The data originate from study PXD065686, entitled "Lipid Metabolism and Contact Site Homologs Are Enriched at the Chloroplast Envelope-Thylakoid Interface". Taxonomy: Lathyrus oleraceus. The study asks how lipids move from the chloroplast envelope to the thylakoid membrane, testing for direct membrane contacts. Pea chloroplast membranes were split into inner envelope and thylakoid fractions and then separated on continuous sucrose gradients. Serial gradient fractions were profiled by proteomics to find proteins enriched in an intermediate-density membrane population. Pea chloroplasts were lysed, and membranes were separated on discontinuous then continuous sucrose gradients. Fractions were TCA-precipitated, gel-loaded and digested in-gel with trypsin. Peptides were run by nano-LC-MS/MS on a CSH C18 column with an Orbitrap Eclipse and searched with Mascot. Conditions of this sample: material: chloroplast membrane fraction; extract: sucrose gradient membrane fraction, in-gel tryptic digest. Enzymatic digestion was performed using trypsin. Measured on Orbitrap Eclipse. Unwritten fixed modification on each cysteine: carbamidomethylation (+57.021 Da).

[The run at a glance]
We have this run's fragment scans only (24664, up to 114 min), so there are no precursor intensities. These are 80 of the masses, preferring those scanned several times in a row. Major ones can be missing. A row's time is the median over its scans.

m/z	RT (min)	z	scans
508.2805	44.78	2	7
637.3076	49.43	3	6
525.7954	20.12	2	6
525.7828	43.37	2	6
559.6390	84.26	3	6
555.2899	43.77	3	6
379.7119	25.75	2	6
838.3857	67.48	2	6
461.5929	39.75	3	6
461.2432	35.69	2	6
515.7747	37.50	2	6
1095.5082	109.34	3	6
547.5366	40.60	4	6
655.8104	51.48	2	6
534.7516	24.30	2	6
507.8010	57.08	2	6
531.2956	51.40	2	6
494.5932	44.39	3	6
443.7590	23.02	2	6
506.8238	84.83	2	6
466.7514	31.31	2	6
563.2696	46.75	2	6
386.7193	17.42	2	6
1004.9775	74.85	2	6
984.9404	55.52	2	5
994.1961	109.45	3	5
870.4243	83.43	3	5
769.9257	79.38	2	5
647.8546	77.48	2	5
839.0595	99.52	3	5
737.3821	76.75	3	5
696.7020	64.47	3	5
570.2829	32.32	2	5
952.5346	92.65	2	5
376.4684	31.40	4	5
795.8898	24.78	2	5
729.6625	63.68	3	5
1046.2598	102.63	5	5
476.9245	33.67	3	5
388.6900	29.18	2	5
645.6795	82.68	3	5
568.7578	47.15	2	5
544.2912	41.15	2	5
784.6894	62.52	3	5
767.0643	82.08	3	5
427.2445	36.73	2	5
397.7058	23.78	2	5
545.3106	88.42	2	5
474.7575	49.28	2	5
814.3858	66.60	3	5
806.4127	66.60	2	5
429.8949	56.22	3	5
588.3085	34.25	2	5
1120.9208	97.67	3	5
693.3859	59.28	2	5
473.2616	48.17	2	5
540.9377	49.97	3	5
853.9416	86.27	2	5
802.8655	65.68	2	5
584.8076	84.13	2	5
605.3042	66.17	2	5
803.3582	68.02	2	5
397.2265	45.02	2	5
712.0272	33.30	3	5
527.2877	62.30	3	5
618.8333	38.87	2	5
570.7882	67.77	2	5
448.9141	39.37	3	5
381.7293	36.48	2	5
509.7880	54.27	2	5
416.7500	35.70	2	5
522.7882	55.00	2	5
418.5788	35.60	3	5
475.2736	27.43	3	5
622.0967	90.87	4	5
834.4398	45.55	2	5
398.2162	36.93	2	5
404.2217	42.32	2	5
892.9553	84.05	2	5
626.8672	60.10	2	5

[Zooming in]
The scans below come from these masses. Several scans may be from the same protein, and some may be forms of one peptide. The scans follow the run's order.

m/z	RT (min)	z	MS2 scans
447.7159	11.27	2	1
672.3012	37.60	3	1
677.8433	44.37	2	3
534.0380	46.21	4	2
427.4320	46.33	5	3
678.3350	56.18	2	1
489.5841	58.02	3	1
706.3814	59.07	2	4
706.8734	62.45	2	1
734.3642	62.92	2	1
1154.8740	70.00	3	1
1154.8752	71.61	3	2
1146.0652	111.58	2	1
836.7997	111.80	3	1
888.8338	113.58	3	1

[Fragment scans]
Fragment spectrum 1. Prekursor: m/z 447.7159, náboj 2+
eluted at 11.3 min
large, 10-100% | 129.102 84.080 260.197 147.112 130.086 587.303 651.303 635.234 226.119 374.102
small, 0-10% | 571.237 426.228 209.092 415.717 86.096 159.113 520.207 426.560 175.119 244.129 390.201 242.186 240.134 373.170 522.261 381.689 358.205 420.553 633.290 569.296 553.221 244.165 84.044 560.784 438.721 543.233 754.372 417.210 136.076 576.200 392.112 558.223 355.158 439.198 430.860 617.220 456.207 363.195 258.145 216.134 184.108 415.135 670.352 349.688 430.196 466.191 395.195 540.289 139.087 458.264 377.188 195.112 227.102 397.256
Proposed sequence: DKEM(ox)DLK (0.99)
Source protein: Chaperone protein ClpC, chloroplastic (P35100)
What each peak is: 84.044 [imm E-H2O] | 84.080 [imm K-NH3] | 86.096 [imm L/I] | 129.102 [y1-H2O+] | 130.086 [y1-NH3+] | 147.112 [y1+] | 216.134 [a2+] | 226.119 [b2-H2O+] | 227.102 [b2-NH3+] | 242.186 [y2-H2O+] | 244.129 [b2+] | 260.197 [y2+] | 355.158 [b3-H2O+] | 358.205 [y6-CH4SO++] | 373.170 [b3+] | 374.102 [int EM(ox)D-H2O] | 381.689 [y6-NH3++] | 390.201 [y6++] | 392.112 [int EM(ox)D] | 415.717 [p-CH4SO++] | 439.198 [p-NH3++] | 456.207 [b4-CH4SO+] | 458.264 [y4-CH4SO+] | 520.207 [b4+] | 522.261 [y4+] | 571.237 [b5-CH4SO+] | 587.303 [y5-CH4SO+] | 617.220 [b5-H2O+] | 633.290 [y5-H2O+] | 635.234 [b5+] | 651.303 [y5+]

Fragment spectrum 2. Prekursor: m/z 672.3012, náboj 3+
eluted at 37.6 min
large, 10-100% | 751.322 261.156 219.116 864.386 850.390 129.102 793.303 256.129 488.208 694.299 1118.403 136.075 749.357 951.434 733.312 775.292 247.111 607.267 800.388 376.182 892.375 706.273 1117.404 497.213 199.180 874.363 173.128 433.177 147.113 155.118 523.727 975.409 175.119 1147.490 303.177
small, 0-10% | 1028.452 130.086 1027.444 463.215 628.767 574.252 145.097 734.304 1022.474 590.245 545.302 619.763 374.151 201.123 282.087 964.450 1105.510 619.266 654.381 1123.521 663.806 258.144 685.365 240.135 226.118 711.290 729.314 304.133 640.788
Proposed sequence: M(ox)VGESADSVTATVGSGSSN(deam)NK (0.90) or M(ox)VGESADSVTATVGSGSSNN(deam)K (0.05)
Source protein: Chaperone protein ClpC, chloroplastic (P35100)
What each peak is (top candidate): 129.102 [y1-H2O+] | 130.086 [y1-NH3+] | 147.113 [y1+] | 173.128 [int VT-CO] | 201.123 [int VT] | 219.116 [a2+] | 240.135 [b3-CH4SO+] | 247.111 [b2+] | 258.144 [int TVG] | 261.156 [y2+] | 304.133 [b3+] | 376.182 [y3+] | 433.177 [b4+] | 463.215 [y4+] | 590.245 [y6-NH3+] | 607.267 [y6+] | 694.299 [y7+] | 706.273 [b7+] | 733.312 [y8-H2O+] | 751.322 [y8+] | 775.292 [b8-H2O+] | 793.303 [b8+] | 850.390 [y9+] | 874.363 [b9-H2O+] | 892.375 [b9+] | 951.434 [y10+] | 975.409 [b10-H2O+] | 1022.474 [y11+] | 1105.510 [y12-H2O+] | 1123.521 [y12+] | 1147.490 [b12-H2O+]

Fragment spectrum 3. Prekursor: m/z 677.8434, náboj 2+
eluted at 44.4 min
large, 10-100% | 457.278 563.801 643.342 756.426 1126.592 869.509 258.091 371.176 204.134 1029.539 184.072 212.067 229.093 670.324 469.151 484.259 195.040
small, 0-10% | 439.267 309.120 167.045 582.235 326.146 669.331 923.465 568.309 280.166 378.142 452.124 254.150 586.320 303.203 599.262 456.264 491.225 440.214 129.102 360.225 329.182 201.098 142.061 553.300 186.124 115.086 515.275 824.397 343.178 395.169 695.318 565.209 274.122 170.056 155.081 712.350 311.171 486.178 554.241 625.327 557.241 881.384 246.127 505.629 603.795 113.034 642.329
Proposed sequence: NNPCLIGEPGVGK (0.99)
Source protein: Chaperone protein ClpC, chloroplastic (P35100)
What each peak is: 129.102 [y1-H2O+] | 155.081 [int PG] | 186.124 [y2-H2O+] | 201.098 [a2+] | 204.134 [y2+] | 212.067 [b2-NH3+] | 229.093 [b2+] | 246.127 [int CL-CO] | 254.150 [int PGV] | 258.091 [int PC] | 274.122 [int CL] | 303.203 [y3+] | 309.120 [b3-NH3+] | 311.171 [int PGVG] | 326.146 [b3+] | 360.225 [y4+] | 371.176 [int PCL] | 457.278 [y5+] | 469.151 [b4-NH3+] | 484.259 [int PCLI] | 486.178 [b4+] | 515.275 [y10++] | 563.801 [y11++] | 568.309 [y6-H2O+] | 582.235 [b5-NH3+] | 586.320 [y6+] | 599.262 [b5+] | 625.327 [y7-H2O+] | 643.342 [y7+] | 669.331 [p-NH3++] | 670.324 [int PCLIGE] | 695.318 [b6-NH3+] | 712.350 [b6+] | 756.426 [y8+] | 869.509 [y9+] | 881.384 [b8-NH3+] | 1029.539 [y10+] | 1126.592 [y11+]

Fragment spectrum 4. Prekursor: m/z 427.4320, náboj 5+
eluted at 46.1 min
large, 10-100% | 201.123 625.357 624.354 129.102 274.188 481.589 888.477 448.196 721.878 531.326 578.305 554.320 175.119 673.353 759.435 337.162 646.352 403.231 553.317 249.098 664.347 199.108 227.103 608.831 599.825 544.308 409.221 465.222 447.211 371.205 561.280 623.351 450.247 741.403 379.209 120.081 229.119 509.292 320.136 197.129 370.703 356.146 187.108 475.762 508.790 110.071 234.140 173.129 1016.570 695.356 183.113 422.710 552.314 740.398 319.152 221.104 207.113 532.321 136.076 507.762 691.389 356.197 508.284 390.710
Proposed sequence: LQHAQLPEEAKELDKEVR (0.99)
Source protein: Chaperone protein ClpC, chloroplastic (P35100)
What each peak is: 110.071 [imm H] | 175.119 [y1+] | 274.188 [y2+] | 337.162 [int QHA] | 356.146 [int PEE] | 379.209 [b3+] | 403.231 [y3+] | 450.247 [b4+] | 465.222 [int QHAQ] | 481.589 [y12+++] | 508.790 [y8++] | 509.292 [y8++ 13C] | 531.326 [y4+] | 544.308 [y9++] | 561.280 [b5-NH3+] | 578.305 [b5+] | 599.825 [y10-H2O++] | 608.831 [y10++] | 646.352 [y5+] | 664.347 [y11-H2O++] | 673.353 [y11++] | 691.389 [b6+] | 721.878 [y12++] | 759.435 [y6+] | 888.477 [y7+] | 1016.570 [y8+]

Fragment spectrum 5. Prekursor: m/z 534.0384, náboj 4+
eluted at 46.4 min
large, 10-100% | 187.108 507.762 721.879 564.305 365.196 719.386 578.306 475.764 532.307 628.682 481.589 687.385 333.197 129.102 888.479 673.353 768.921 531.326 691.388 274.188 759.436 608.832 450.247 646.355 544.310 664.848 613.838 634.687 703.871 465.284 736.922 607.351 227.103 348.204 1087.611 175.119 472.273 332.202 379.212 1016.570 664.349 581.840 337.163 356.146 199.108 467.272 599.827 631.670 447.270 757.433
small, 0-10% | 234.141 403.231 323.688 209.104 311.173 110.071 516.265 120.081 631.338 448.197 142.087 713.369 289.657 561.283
Same neutral mass as scan 4, in a different charge state and at about the same time. Recurring here: scan 4's y6+, y7+, y8+, y9++, y10++, y11++, y12++ and y12+++.
Proposed sequence: LQHAQLPEEAKELDKEVR (0.99)
Source protein: Chaperone protein ClpC, chloroplastic (P35100)
What each peak is: 110.071 [imm H] | 175.119 [y1+] | 274.188 [y2+] | 289.657 [b5++] | 337.163 [int QHA] | 356.146 [int PEE] | 379.212 [b3+] | 403.231 [y3+] | 450.247 [b4+] | 481.589 [y12+++] | 531.326 [y4+] | 544.310 [y9++] | 561.283 [b5-NH3+] | 578.306 [b5+] | 599.827 [y10-H2O++] | 608.832 [y10++] | 631.338 [y16+++] | 631.670 [y16+++ 13C] | 646.355 [y5+] | 664.349 [y11-H2O++] | 664.848 [y11-H2O++ 13C] | 673.353 [y11++] | 691.388 [b6+] | 713.369 [y12-NH3++] | 721.879 [y12++] | 759.436 [y6+] | 888.479 [y7+] | 1016.570 [y8+] | 1087.611 [y9+]

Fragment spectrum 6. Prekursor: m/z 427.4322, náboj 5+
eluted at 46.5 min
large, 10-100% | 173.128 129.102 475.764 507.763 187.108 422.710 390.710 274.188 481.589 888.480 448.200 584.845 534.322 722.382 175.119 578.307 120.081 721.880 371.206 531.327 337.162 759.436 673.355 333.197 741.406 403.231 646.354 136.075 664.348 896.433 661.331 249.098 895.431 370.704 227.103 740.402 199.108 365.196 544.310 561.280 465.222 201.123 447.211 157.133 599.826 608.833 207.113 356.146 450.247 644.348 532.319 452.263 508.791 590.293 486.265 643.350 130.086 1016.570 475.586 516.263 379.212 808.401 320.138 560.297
The same neutral mass as scan 5, in a different charge state and at about the same time. The peaks in common include scan 5's y6+, y7+, y8+, y9++, y10++, y11++, y12++ and y12+++.
Proposed sequence: LQHAQLPEEAKELDKEVR (0.99)
Source protein: Chaperone protein ClpC, chloroplastic (P35100)
What each peak is: 175.119 [y1+] | 274.188 [y2+] | 337.162 [int QHA] | 356.146 [int PEE] | 379.212 [b3+] | 403.231 [y3+] | 450.247 [b4+] | 465.222 [int QHAQ] | 481.589 [y12+++] | 508.791 [y8++] | 531.327 [y4+] | 544.310 [y9++] | 560.297 [b5-H2O+] | 561.280 [b5-NH3+] | 578.307 [b5+] | 599.826 [y10-H2O++] | 608.833 [y10++] | 646.354 [y5+] | 664.348 [y11-H2O++] | 673.355 [y11++] | 721.880 [y12++] | 722.382 [y12++ 13C] | 759.436 [y6+] | 888.480 [y7+] | 1016.570 [y8+]
Likely interfering peptide: SLALSFADDGKR, charge 3, m/z 427.23; its peaks: 201.123 [b2+] | 590.293 [y5+] | 661.331 [y6+] | 808.401 [y7+] | 895.431 [y8+]

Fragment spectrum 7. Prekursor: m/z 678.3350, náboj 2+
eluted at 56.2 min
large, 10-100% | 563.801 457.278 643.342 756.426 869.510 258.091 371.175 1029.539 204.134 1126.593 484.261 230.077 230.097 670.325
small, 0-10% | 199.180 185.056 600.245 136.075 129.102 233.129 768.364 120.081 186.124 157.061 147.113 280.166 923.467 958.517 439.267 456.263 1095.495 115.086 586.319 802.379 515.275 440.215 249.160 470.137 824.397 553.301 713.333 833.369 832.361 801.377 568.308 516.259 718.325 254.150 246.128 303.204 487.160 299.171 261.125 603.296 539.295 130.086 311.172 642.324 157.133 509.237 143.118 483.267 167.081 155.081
Compared with scan 3, this peptide measures about 0.98 Da heavier. Shared peaks include that scan's y6+, y7+, y8+, y9+, y10+, y10++, y11+ and y11++. Moved by the same mass: that scan's b2+ to 230.077, b4+ to 487.160, b5+ to 600.245, b6+ to 713.333.
Proposed sequence: NN(deam)PCLIGEPGVGK (0.55) or N(deam)NPCLIGEPGVGK (0.40)
Source protein: Chaperone protein ClpC, chloroplastic (P35100)
What each peak is (top candidate): 129.102 [y1-H2O+] | 130.086 [y1-NH3+] | 147.113 [y1+] | 155.081 [int PG] | 186.124 [y2-H2O+] | 204.134 [y2+] | 230.077 [b2+] | 230.097 [int PC-CO] | 254.150 [int PGV] | 258.091 [int PC] | 303.204 [y3+] | 311.172 [int PGVG] | 371.175 [int PCL] | 457.278 [y5+] | 470.137 [b4-NH3+] | 484.261 [int PCLI] | 487.160 [b4+] | 515.275 [y10++] | 563.801 [y11++] | 568.308 [y6-H2O+] | 586.319 [y6+] | 600.245 [b5+] | 643.342 [y7+] | 670.325 [int PCLIGE] | 713.333 [b6+] | 756.426 [y8+] | 869.510 [y9+] | 1029.539 [y10+] | 1126.593 [y11+]

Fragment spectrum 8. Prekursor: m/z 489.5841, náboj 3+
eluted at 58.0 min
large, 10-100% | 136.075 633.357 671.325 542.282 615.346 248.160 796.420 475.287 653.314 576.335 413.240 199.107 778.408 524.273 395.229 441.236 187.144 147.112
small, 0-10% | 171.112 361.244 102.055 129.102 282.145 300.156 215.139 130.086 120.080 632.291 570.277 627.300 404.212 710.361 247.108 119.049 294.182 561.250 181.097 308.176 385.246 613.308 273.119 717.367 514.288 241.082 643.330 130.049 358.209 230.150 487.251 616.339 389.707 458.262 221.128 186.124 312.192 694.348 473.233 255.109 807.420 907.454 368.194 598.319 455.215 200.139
Proposed sequence: TPTLEEYGTNLTK (0.99)
Source protein: Chaperone protein ClpC, chloroplastic (P35100)
What each peak is: 102.055 [imm E] | 129.102 [y1-H2O+] | 130.086 [y1-NH3+] | 136.075 [imm Y] | 147.112 [y1+] | 171.112 [a2+] | 181.097 [b2-H2O+] | 187.144 [int TL-CO] | 199.107 [b2+] | 215.139 [int TL] | 230.150 [y2-H2O+] | 248.160 [y2+] | 255.109 [int GTN-H2O] | 273.119 [int GTN] | 282.145 [b3-H2O+] | 294.182 [int PTL-H2O] | 300.156 [b3+] | 308.176 [y6-H2O++] | 312.192 [int PTL] | 361.244 [y3+] | 385.246 [a4+] | 389.707 [y7-H2O++] | 395.229 [b4-H2O+] | 413.240 [b4+] | 441.236 [int PTLE] | 458.262 [y4-NH3+] | 475.287 [y4+] | 514.288 [a5+] | 524.273 [b5-H2O+] | 542.282 [b5+] | 570.277 [int PTLEE] | 576.335 [y5+] | 615.346 [y6-H2O+] | 633.357 [y6+] | 643.330 [a6+] | 653.314 [b6-H2O+] | 671.325 [b6+] | 778.408 [y7-H2O+] | 796.420 [y7+] | 907.454 [y8-H2O+]

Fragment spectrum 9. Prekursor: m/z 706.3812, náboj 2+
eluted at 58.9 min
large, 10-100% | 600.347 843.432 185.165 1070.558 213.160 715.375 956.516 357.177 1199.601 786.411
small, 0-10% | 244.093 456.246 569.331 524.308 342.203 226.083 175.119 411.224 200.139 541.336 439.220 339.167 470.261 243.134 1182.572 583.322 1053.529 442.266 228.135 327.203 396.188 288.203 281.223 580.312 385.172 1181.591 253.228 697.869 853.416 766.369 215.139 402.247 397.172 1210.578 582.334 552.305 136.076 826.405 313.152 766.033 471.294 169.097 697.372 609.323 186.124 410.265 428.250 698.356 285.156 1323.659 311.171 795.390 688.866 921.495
Proposed sequence: VLENLGADPTNIR (0.99)
Source protein: Chaperone protein ClpC, chloroplastic (P35100)
What each peak is: 175.119 [y1+] | 185.165 [a2+] | 200.139 [int NL-CO] | 213.160 [b2+] | 215.139 [int LE-CO] | 226.083 [int EN-H2O] | 228.135 [int NL] | 243.134 [int LE] | 244.093 [int EN] | 285.156 [int NLG] | 288.203 [y2+] | 313.152 [int PTN] | 339.167 [int LEN-H2O] | 342.203 [b3+] | 357.177 [int LEN] | 385.172 [int ADPT] | 402.247 [y3+] | 428.250 [a4+] | 439.220 [b4-NH3+] | 456.246 [b4+] | 470.261 [int LENL] | 541.336 [a5+] | 552.305 [b5-NH3+] | 569.331 [b5+] | 582.334 [y5-H2O+] | 583.322 [y5-NH3+] | 600.347 [y5+] | 609.323 [b6-NH3+] | 697.372 [p-H2O++] | 697.869 [p-NH3++] | 715.375 [y6+] | 786.411 [y7+] | 795.390 [b8-NH3+] | 826.405 [y8-NH3+] | 843.432 [y8+] | 956.516 [y9+] | 1053.529 [y10-NH3+] | 1070.558 [y10+] | 1181.591 [y11-H2O+] | 1182.572 [y11-NH3+] | 1199.601 [y11+]

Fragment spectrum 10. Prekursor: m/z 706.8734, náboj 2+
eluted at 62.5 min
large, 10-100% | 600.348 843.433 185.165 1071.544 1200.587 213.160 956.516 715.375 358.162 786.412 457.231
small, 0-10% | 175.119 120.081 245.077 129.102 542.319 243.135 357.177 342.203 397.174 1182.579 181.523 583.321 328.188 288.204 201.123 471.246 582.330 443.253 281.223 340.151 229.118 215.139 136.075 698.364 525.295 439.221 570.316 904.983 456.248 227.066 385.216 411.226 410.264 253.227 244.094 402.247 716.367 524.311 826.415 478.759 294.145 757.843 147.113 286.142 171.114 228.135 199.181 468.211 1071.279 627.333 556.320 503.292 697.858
Against scan 9, the neutral mass is about 0.98 Da heavier. Recurring here: that scan's y1+, y2+, y3+, y5+, y6+, y7+, y8+ and y9+. Moved by the same mass: that scan's b4+ to 457.231, b5+ to 570.316, y10+ to 1071.544, y11+ to 1200.587.
Proposed sequence: VLEN(deam)LGADPTNIR (0.99)
Source protein: Chaperone protein ClpC, chloroplastic (P35100)
What each peak is: 171.114 [int LG] | 175.119 [y1+] | 185.165 [a2+] | 201.123 [int N(deam)L-CO] | 213.160 [b2+] | 215.139 [int LE-CO] | 227.066 [int EN(deam)-H2O] | 228.135 [int NI] | 229.118 [int N(deam)L] | 243.135 [int LE] | 244.094 [int GAD] | 245.077 [int EN(deam)] | 286.142 [int N(deam)LG] | 288.204 [y2+] | 340.151 [int LEN(deam)-H2O] | 342.203 [b3+] | 357.177 [int N(deam)LGA] | 358.162 [int LEN(deam)] | 385.216 [y3-NH3+] | 402.247 [y3+] | 439.221 [b4-H2O+] | 457.231 [b4+] | 471.246 [int LEN(deam)L] | 478.759 [y9++] | 503.292 [y4+] | 542.319 [a5+] | 570.316 [b5+] | 583.321 [y5-NH3+] | 600.348 [y5+] | 627.333 [b6+] | 715.375 [y6+] | 786.412 [y7+] | 843.433 [y8+] | 956.516 [y9+] | 1071.544 [y10+] | 1182.579 [y11-H2O+] | 1200.587 [y11+]

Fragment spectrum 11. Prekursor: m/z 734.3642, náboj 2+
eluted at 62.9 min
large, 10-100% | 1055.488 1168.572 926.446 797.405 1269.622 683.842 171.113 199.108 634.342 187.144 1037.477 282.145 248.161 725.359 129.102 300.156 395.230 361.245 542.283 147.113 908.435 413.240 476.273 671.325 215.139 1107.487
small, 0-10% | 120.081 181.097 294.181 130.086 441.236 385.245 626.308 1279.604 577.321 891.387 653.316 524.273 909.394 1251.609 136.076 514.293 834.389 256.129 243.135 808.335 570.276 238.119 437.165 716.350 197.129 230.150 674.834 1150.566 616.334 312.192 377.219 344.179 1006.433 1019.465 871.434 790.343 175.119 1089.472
Compared with scan 8, the neutral mass is about 0.98 Da heavier. The peaks in common include scan 8's b2+, b3+, b4+, b5+, b6+, y1+, y2+ and y3+. Shifted by that mass: that scan's y4+ to 476.273, y5+ to 577.321, y6+ to 634.342, y7+ to 797.405.
Proposed sequence: TPTLEEYGTN(deam)LTK (0.99)
Source protein: Chaperone protein ClpC, chloroplastic (P35100)
What each peak is: 129.102 [y1-H2O+] | 130.086 [y1-NH3+] | 136.076 [imm Y] | 147.113 [y1+] | 171.113 [a2+] | 181.097 [b2-H2O+] | 187.144 [int TL-CO] | 197.129 [int TL-H2O] | 199.108 [b2+] | 215.139 [int TL] | 230.150 [y2-H2O+] | 243.135 [int LE] | 248.161 [y2+] | 282.145 [b3-H2O+] | 294.181 [int PTL-H2O] | 300.156 [b3+] | 312.192 [int PTL] | 344.179 [int TLE] | 361.245 [y3+] | 385.245 [a4+] | 395.230 [b4-H2O+] | 413.240 [b4+] | 437.165 [int YGTN(deam)] | 441.236 [int PTLE] | 476.273 [y4+] | 524.273 [b5-H2O+] | 542.283 [b5+] | 570.276 [int PTLEE] | 577.321 [y5+] | 616.334 [y6-H2O+] | 626.308 [y11-H2O++] | 634.342 [y6+] | 653.316 [b6-H2O+] | 671.325 [b6+] | 674.834 [y12-H2O++] | 683.842 [y12++] | 725.359 [p-H2O++] | 797.405 [y7+] | 834.389 [b7+] | 908.435 [y8-H2O+] | 926.446 [y8+] | 1037.477 [y9-H2O+] | 1055.488 [y9+] | 1089.472 [b10-H2O+] | 1107.487 [b10+] | 1150.566 [y10-H2O+] | 1168.572 [y10+] | 1251.609 [y11-H2O+] | 1269.622 [y11+]

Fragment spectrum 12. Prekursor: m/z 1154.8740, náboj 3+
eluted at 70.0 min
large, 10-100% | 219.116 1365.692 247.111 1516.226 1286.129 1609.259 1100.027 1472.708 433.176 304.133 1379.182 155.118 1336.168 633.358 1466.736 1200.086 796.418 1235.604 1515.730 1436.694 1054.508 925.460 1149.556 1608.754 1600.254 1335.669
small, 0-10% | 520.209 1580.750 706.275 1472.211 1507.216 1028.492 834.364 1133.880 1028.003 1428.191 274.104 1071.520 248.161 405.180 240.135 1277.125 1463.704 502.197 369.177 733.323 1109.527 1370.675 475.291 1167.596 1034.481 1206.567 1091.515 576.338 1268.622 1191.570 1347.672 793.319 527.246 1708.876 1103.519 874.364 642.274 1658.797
Relative to scan 2, the neutral mass is about 1447.72 Da heavier. The peaks in common include scan 2's b2+, b3+, b4+ and b7+. Shifted by that mass: that scan's y2+ to 1708.876 (y15+ here).
Proposed sequence: M(ox)VGESADSVTATVGSGSSN(deam)NKTPTLEEYGTNLTK (0.80) or M(ox)VGESADSVTATVGSGSSNN(deam)KTPTLEEYGTNLTK (0.10)
Source protein: Chaperone protein ClpC, chloroplastic (P35100)
What each peak is (top candidate): 219.116 [a2+] | 240.135 [b3-CH4SO+] | 247.111 [b2+] | 248.161 [y2+] | 274.104 [int GES] | 304.133 [b3+] | 369.177 [b4-CH4SO+] | 405.180 [a4+] | 433.176 [b4+] | 475.291 [y4+] | 502.197 [b5-H2O+] | 520.209 [b5+] | 527.246 [b6-CH4SO+] | 576.338 [y5+] | 633.358 [y6+] | 642.274 [b7-CH4SO+] | 706.275 [b7+] | 796.418 [y7+] | 874.364 [b9-H2O+] | 925.460 [y8+] | 1028.003 [y19++] | 1054.508 [y9+] | 1071.520 [y20++] | 1091.515 [y21-NH3++] | 1100.027 [y21++] | 1149.556 [y22++] | 1167.596 [y10+] | 1191.570 [y23-NH3++] | 1200.086 [y23++] | 1235.604 [y24++] | 1277.125 [y25-H2O++] | 1286.129 [y25++] | 1335.669 [y26++] | 1336.168 [y26++ 13C] | 1347.672 [y12-H2O+] | 1365.692 [y12+] | 1370.675 [y27-NH3++] | 1379.182 [y27++] | 1428.191 [y28-NH3++] | 1436.694 [y28++] | 1463.704 [y29-NH3++] | 1466.736 [y13+] | 1472.211 [y29++] | 1472.708 [y29++ 13C] | 1507.216 [y30-NH3++] | 1515.730 [y30++] | 1516.226 [y30++ 13C] | 1600.254 [y32-NH3++] | 1608.754 [y32++] | 1609.259 [y32++ 13C] | 1708.876 [y15+]

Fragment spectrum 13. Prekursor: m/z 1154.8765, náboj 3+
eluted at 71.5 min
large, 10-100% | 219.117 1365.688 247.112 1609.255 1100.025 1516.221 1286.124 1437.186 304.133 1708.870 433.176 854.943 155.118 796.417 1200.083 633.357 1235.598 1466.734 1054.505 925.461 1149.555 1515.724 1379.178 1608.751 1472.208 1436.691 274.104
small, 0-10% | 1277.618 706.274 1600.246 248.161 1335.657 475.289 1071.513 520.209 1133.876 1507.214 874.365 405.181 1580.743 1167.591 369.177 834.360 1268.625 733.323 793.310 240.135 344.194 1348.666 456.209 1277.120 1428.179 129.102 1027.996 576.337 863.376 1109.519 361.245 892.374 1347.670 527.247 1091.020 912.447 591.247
Against scan 2, this peptide measures about 1447.73 Da heavier. The peaks in common include that scan's b2+, b3+, b4+, b7+, b8+ and b9+. Moved by the same mass: that scan's y2+ to 1708.870 (y15+ here).
Proposed sequence: M(ox)VGESADSVTATVGSGSSN(deam)NKTPTLEEYGTNLTK (0.95)
Source protein: Chaperone protein ClpC, chloroplastic (P35100)
What each peak is: 129.102 [y1-H2O+] | 219.117 [a2+] | 240.135 [b3-CH4SO+] | 247.112 [b2+] | 248.161 [y2+] | 274.104 [int GES] | 304.133 [b3+] | 344.194 [int NKT] | 361.245 [y3+] | 369.177 [b4-CH4SO+] | 405.181 [a4+] | 433.176 [b4+] | 456.209 [b5-CH4SO+] | 475.289 [y4+] | 520.209 [b5+] | 527.247 [b6-CH4SO+] | 576.337 [y5+] | 591.247 [b6+] | 633.357 [y6+] | 706.274 [b7+] | 793.310 [b8+] | 796.417 [y7+] | 854.943 [y15++] | 874.365 [b9-H2O+] | 892.374 [b9+] | 912.447 [y16++] | 925.461 [y8+] | 1027.996 [y19++] | 1054.505 [y9+] | 1071.513 [y20++] | 1091.020 [y21-H2O++] | 1100.025 [y21++] | 1149.555 [y22++] | 1167.591 [y10+] | 1200.083 [y23++] | 1235.598 [y24++] | 1268.625 [y11+] | 1277.120 [y25-H2O++] | 1277.618 [y25-NH3++] | 1286.124 [y25++] | 1335.657 [y26++] | 1347.670 [y12-H2O+] | 1348.666 [y12-NH3+] | 1365.688 [y12+] | 1379.178 [y27++] | 1428.179 [y28-NH3++] | 1436.691 [y28++] | 1437.186 [y28++ 13C] | 1466.734 [y13+] | 1472.208 [y29++] | 1507.214 [y30-NH3++] | 1515.724 [y30++] | 1516.221 [y30++ 13C] | 1600.246 [y32-NH3++] | 1608.751 [y32++] | 1609.255 [y32++ 13C] | 1708.870 [y15+]

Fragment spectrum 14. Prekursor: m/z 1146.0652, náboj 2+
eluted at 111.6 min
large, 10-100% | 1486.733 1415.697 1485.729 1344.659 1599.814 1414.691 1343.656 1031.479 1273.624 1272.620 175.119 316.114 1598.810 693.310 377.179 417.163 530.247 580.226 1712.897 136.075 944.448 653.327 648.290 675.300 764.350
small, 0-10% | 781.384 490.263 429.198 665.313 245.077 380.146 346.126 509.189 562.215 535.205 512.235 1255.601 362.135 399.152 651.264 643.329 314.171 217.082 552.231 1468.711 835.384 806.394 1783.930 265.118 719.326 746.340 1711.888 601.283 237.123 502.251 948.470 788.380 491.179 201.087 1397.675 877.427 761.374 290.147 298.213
Proposed sequence: YTDEALIAAAQLSYQYISDR (0.99)
Source protein: Chaperone protein ClpC, chloroplastic (P35100)
What each peak is: 136.075 [imm Y] | 175.119 [y1+] | 201.087 [int EA] | 217.082 [int TD] | 237.123 [a2+] | 245.077 [int DE] | 265.118 [b2+] | 290.147 [y2+] | 298.213 [int ALI] | 314.171 [int EAL] | 316.114 [int DEA] | 346.126 [int TDE] | 362.135 [b3-H2O+] | 377.179 [y3+] | 380.146 [b3+] | 417.163 [int TDEA] | 429.198 [int DEAL] | 490.263 [y4+] | 491.179 [b4-H2O+] | 509.189 [b4+] | 552.231 [a5+] | 562.215 [b5-H2O+] | 580.226 [b5+] | 653.327 [y5+] | 665.313 [a6+] | 675.300 [b6-H2O+] | 693.310 [b6+] | 781.384 [y6+] | 788.380 [b7-H2O+] | 806.394 [b7+] | 877.427 [b8+] | 944.448 [y7+] | 948.470 [b9+] | 1031.479 [y8+] | 1255.601 [y10-NH3+] | 1272.620 [y10+] | 1273.624 [y10+ 13C] | 1343.656 [y11+] | 1344.659 [y11+ 13C] | 1397.675 [y12-NH3+] | 1414.691 [y12+] | 1415.697 [y12+ 13C] | 1468.711 [y13-NH3+] | 1485.729 [y13+] | 1598.810 [y14+] | 1711.888 [y15+]

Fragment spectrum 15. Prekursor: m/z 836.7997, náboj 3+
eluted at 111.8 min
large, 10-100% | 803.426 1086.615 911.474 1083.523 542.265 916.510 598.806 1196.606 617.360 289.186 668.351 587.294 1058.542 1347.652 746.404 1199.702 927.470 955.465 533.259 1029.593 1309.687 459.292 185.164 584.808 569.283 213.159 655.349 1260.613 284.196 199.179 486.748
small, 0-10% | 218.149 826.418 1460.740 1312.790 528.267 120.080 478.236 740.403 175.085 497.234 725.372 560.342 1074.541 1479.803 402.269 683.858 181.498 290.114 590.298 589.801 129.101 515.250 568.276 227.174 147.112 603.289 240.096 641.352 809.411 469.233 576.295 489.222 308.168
Proposed sequence: LGHNFVGTEQILLGLIGEGTGIAAK (0.99)
Source protein: Chaperone protein ClpC, chloroplastic (P35100)
What each peak is: 120.080 [imm F] | 129.101 [y1-H2O+] | 147.112 [y1+] | 199.179 [int IL-CO] | 218.149 [y2+] | 227.174 [int IL] | 284.196 [int LLG] | 289.186 [y3+] | 308.168 [b3+] | 402.269 [y4+] | 459.292 [y5+] | 469.233 [b9-H2O++] | 478.236 [b9++] | 533.259 [b10-H2O++] | 542.265 [b10++] | 560.342 [y6+] | 569.283 [b5+] | 589.801 [b11-H2O++] | 590.298 [b11-NH3++] | 598.806 [b11++] | 617.360 [y7+] | 655.349 [b12++] | 668.351 [b6+] | 725.372 [b7+] | 740.403 [b14++] | 746.404 [y8+] | 803.426 [y9+] | 826.418 [b8+] | 916.510 [y10+] | 927.470 [a9+] | 955.465 [b9+] | 1029.593 [y11+] | 1083.523 [b10+] | 1086.615 [y12+] | 1196.606 [b11+] | 1199.702 [y13+] | 1309.687 [b12+] | 1312.790 [y14+] | 1479.803 [b14+]

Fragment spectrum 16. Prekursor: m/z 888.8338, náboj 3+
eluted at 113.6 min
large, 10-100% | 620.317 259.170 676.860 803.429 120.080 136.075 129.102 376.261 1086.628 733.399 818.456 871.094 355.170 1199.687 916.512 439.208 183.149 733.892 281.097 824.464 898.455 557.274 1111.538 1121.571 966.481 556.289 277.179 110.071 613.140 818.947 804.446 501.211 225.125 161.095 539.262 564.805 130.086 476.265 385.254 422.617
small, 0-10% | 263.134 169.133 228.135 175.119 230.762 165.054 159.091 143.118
Relative to scan 15, this peptide measures about 156.10 Da heavier. Shared peaks include that scan's y9+, y10+ and y12+. Shifted by that mass, divided by the ion's charge: that scan's b6+ to 824.464 (b7+ here), b9++ to 556.289 (b10++ here), b10++ to 620.317 (b11++ here), b11++ to 676.860 (b12++ here), b12++ to 733.399 (b13++ here).
Proposed sequence: RLGHNFVGTEQILLGLIGEGTGIAAK (0.90)
Source protein: Chaperone protein ClpC, chloroplastic (P35100)
What each peak is: 110.071 [imm H] | 120.080 [imm F] | 129.102 [y1-H2O+] | 130.086 [y1-NH3+] | 556.289 [b10++] | 620.317 [b11++] | 676.860 [b12++] | 733.399 [b13++] | 803.429 [y9+] | 818.456 [b15++] | 824.464 [b7+] | 916.512 [y10+] | 1086.628 [y12+]

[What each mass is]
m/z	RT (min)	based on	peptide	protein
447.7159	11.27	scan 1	DKEM(ox)DLK	Chaperone protein ClpC, chloroplastic (P35100)
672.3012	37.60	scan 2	M(ox)VGESADSVTATVGSGSSN(deam)NK (site uncertain)	Chaperone protein ClpC, chloroplastic (P35100)
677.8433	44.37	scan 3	NNPCLIGEPGVGK	Chaperone protein ClpC, chloroplastic (P35100)
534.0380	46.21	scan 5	LQHAQLPEEAKELDKEVR	Chaperone protein ClpC, chloroplastic (P35100)
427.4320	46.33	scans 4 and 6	LQHAQLPEEAKELDKEVR	Chaperone protein ClpC, chloroplastic (P35100)
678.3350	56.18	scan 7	NN(deam)PCLIGEPGVGK (site uncertain)	Chaperone protein ClpC, chloroplastic (P35100)
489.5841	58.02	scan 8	TPTLEEYGTNLTK	Chaperone protein ClpC, chloroplastic (P35100)
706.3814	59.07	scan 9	VLENLGADPTNIR	Chaperone protein ClpC, chloroplastic (P35100)
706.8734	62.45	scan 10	VLEN(deam)LGADPTNIR	Chaperone protein ClpC, chloroplastic (P35100)
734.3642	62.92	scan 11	TPTLEEYGTN(deam)LTK	Chaperone protein ClpC, chloroplastic (P35100)
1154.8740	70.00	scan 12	M(ox)VGESADSVTATVGSGSSN(deam)NKTPTLEEYGTNLTK (site uncertain)	Chaperone protein ClpC, chloroplastic (P35100)
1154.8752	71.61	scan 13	M(ox)VGESADSVTATVGSGSSN(deam)NKTPTLEEYGTNLTK	Chaperone protein ClpC, chloroplastic (P35100)
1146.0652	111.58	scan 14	YTDEALIAAAQLSYQYISDR	Chaperone protein ClpC, chloroplastic (P35100)
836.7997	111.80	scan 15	LGHNFVGTEQILLGLIGEGTGIAAK	Chaperone protein ClpC, chloroplastic (P35100)
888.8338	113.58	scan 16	RLGHNFVGTEQILLGLIGEGTGIAAK	Chaperone protein ClpC, chloroplastic (P35100)

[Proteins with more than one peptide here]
- Scans 1, 2, 3, 4, 5, 6, 7, 8, 9, 10, 11, 12, 13, 14, 15 and 16: 10 peptides of Chaperone protein ClpC, chloroplastic (P35100). These scans cover residues 112-137, 213-225, 231-264, 294-306, 458-477, 496-513 and 536-542 of its 922 residues.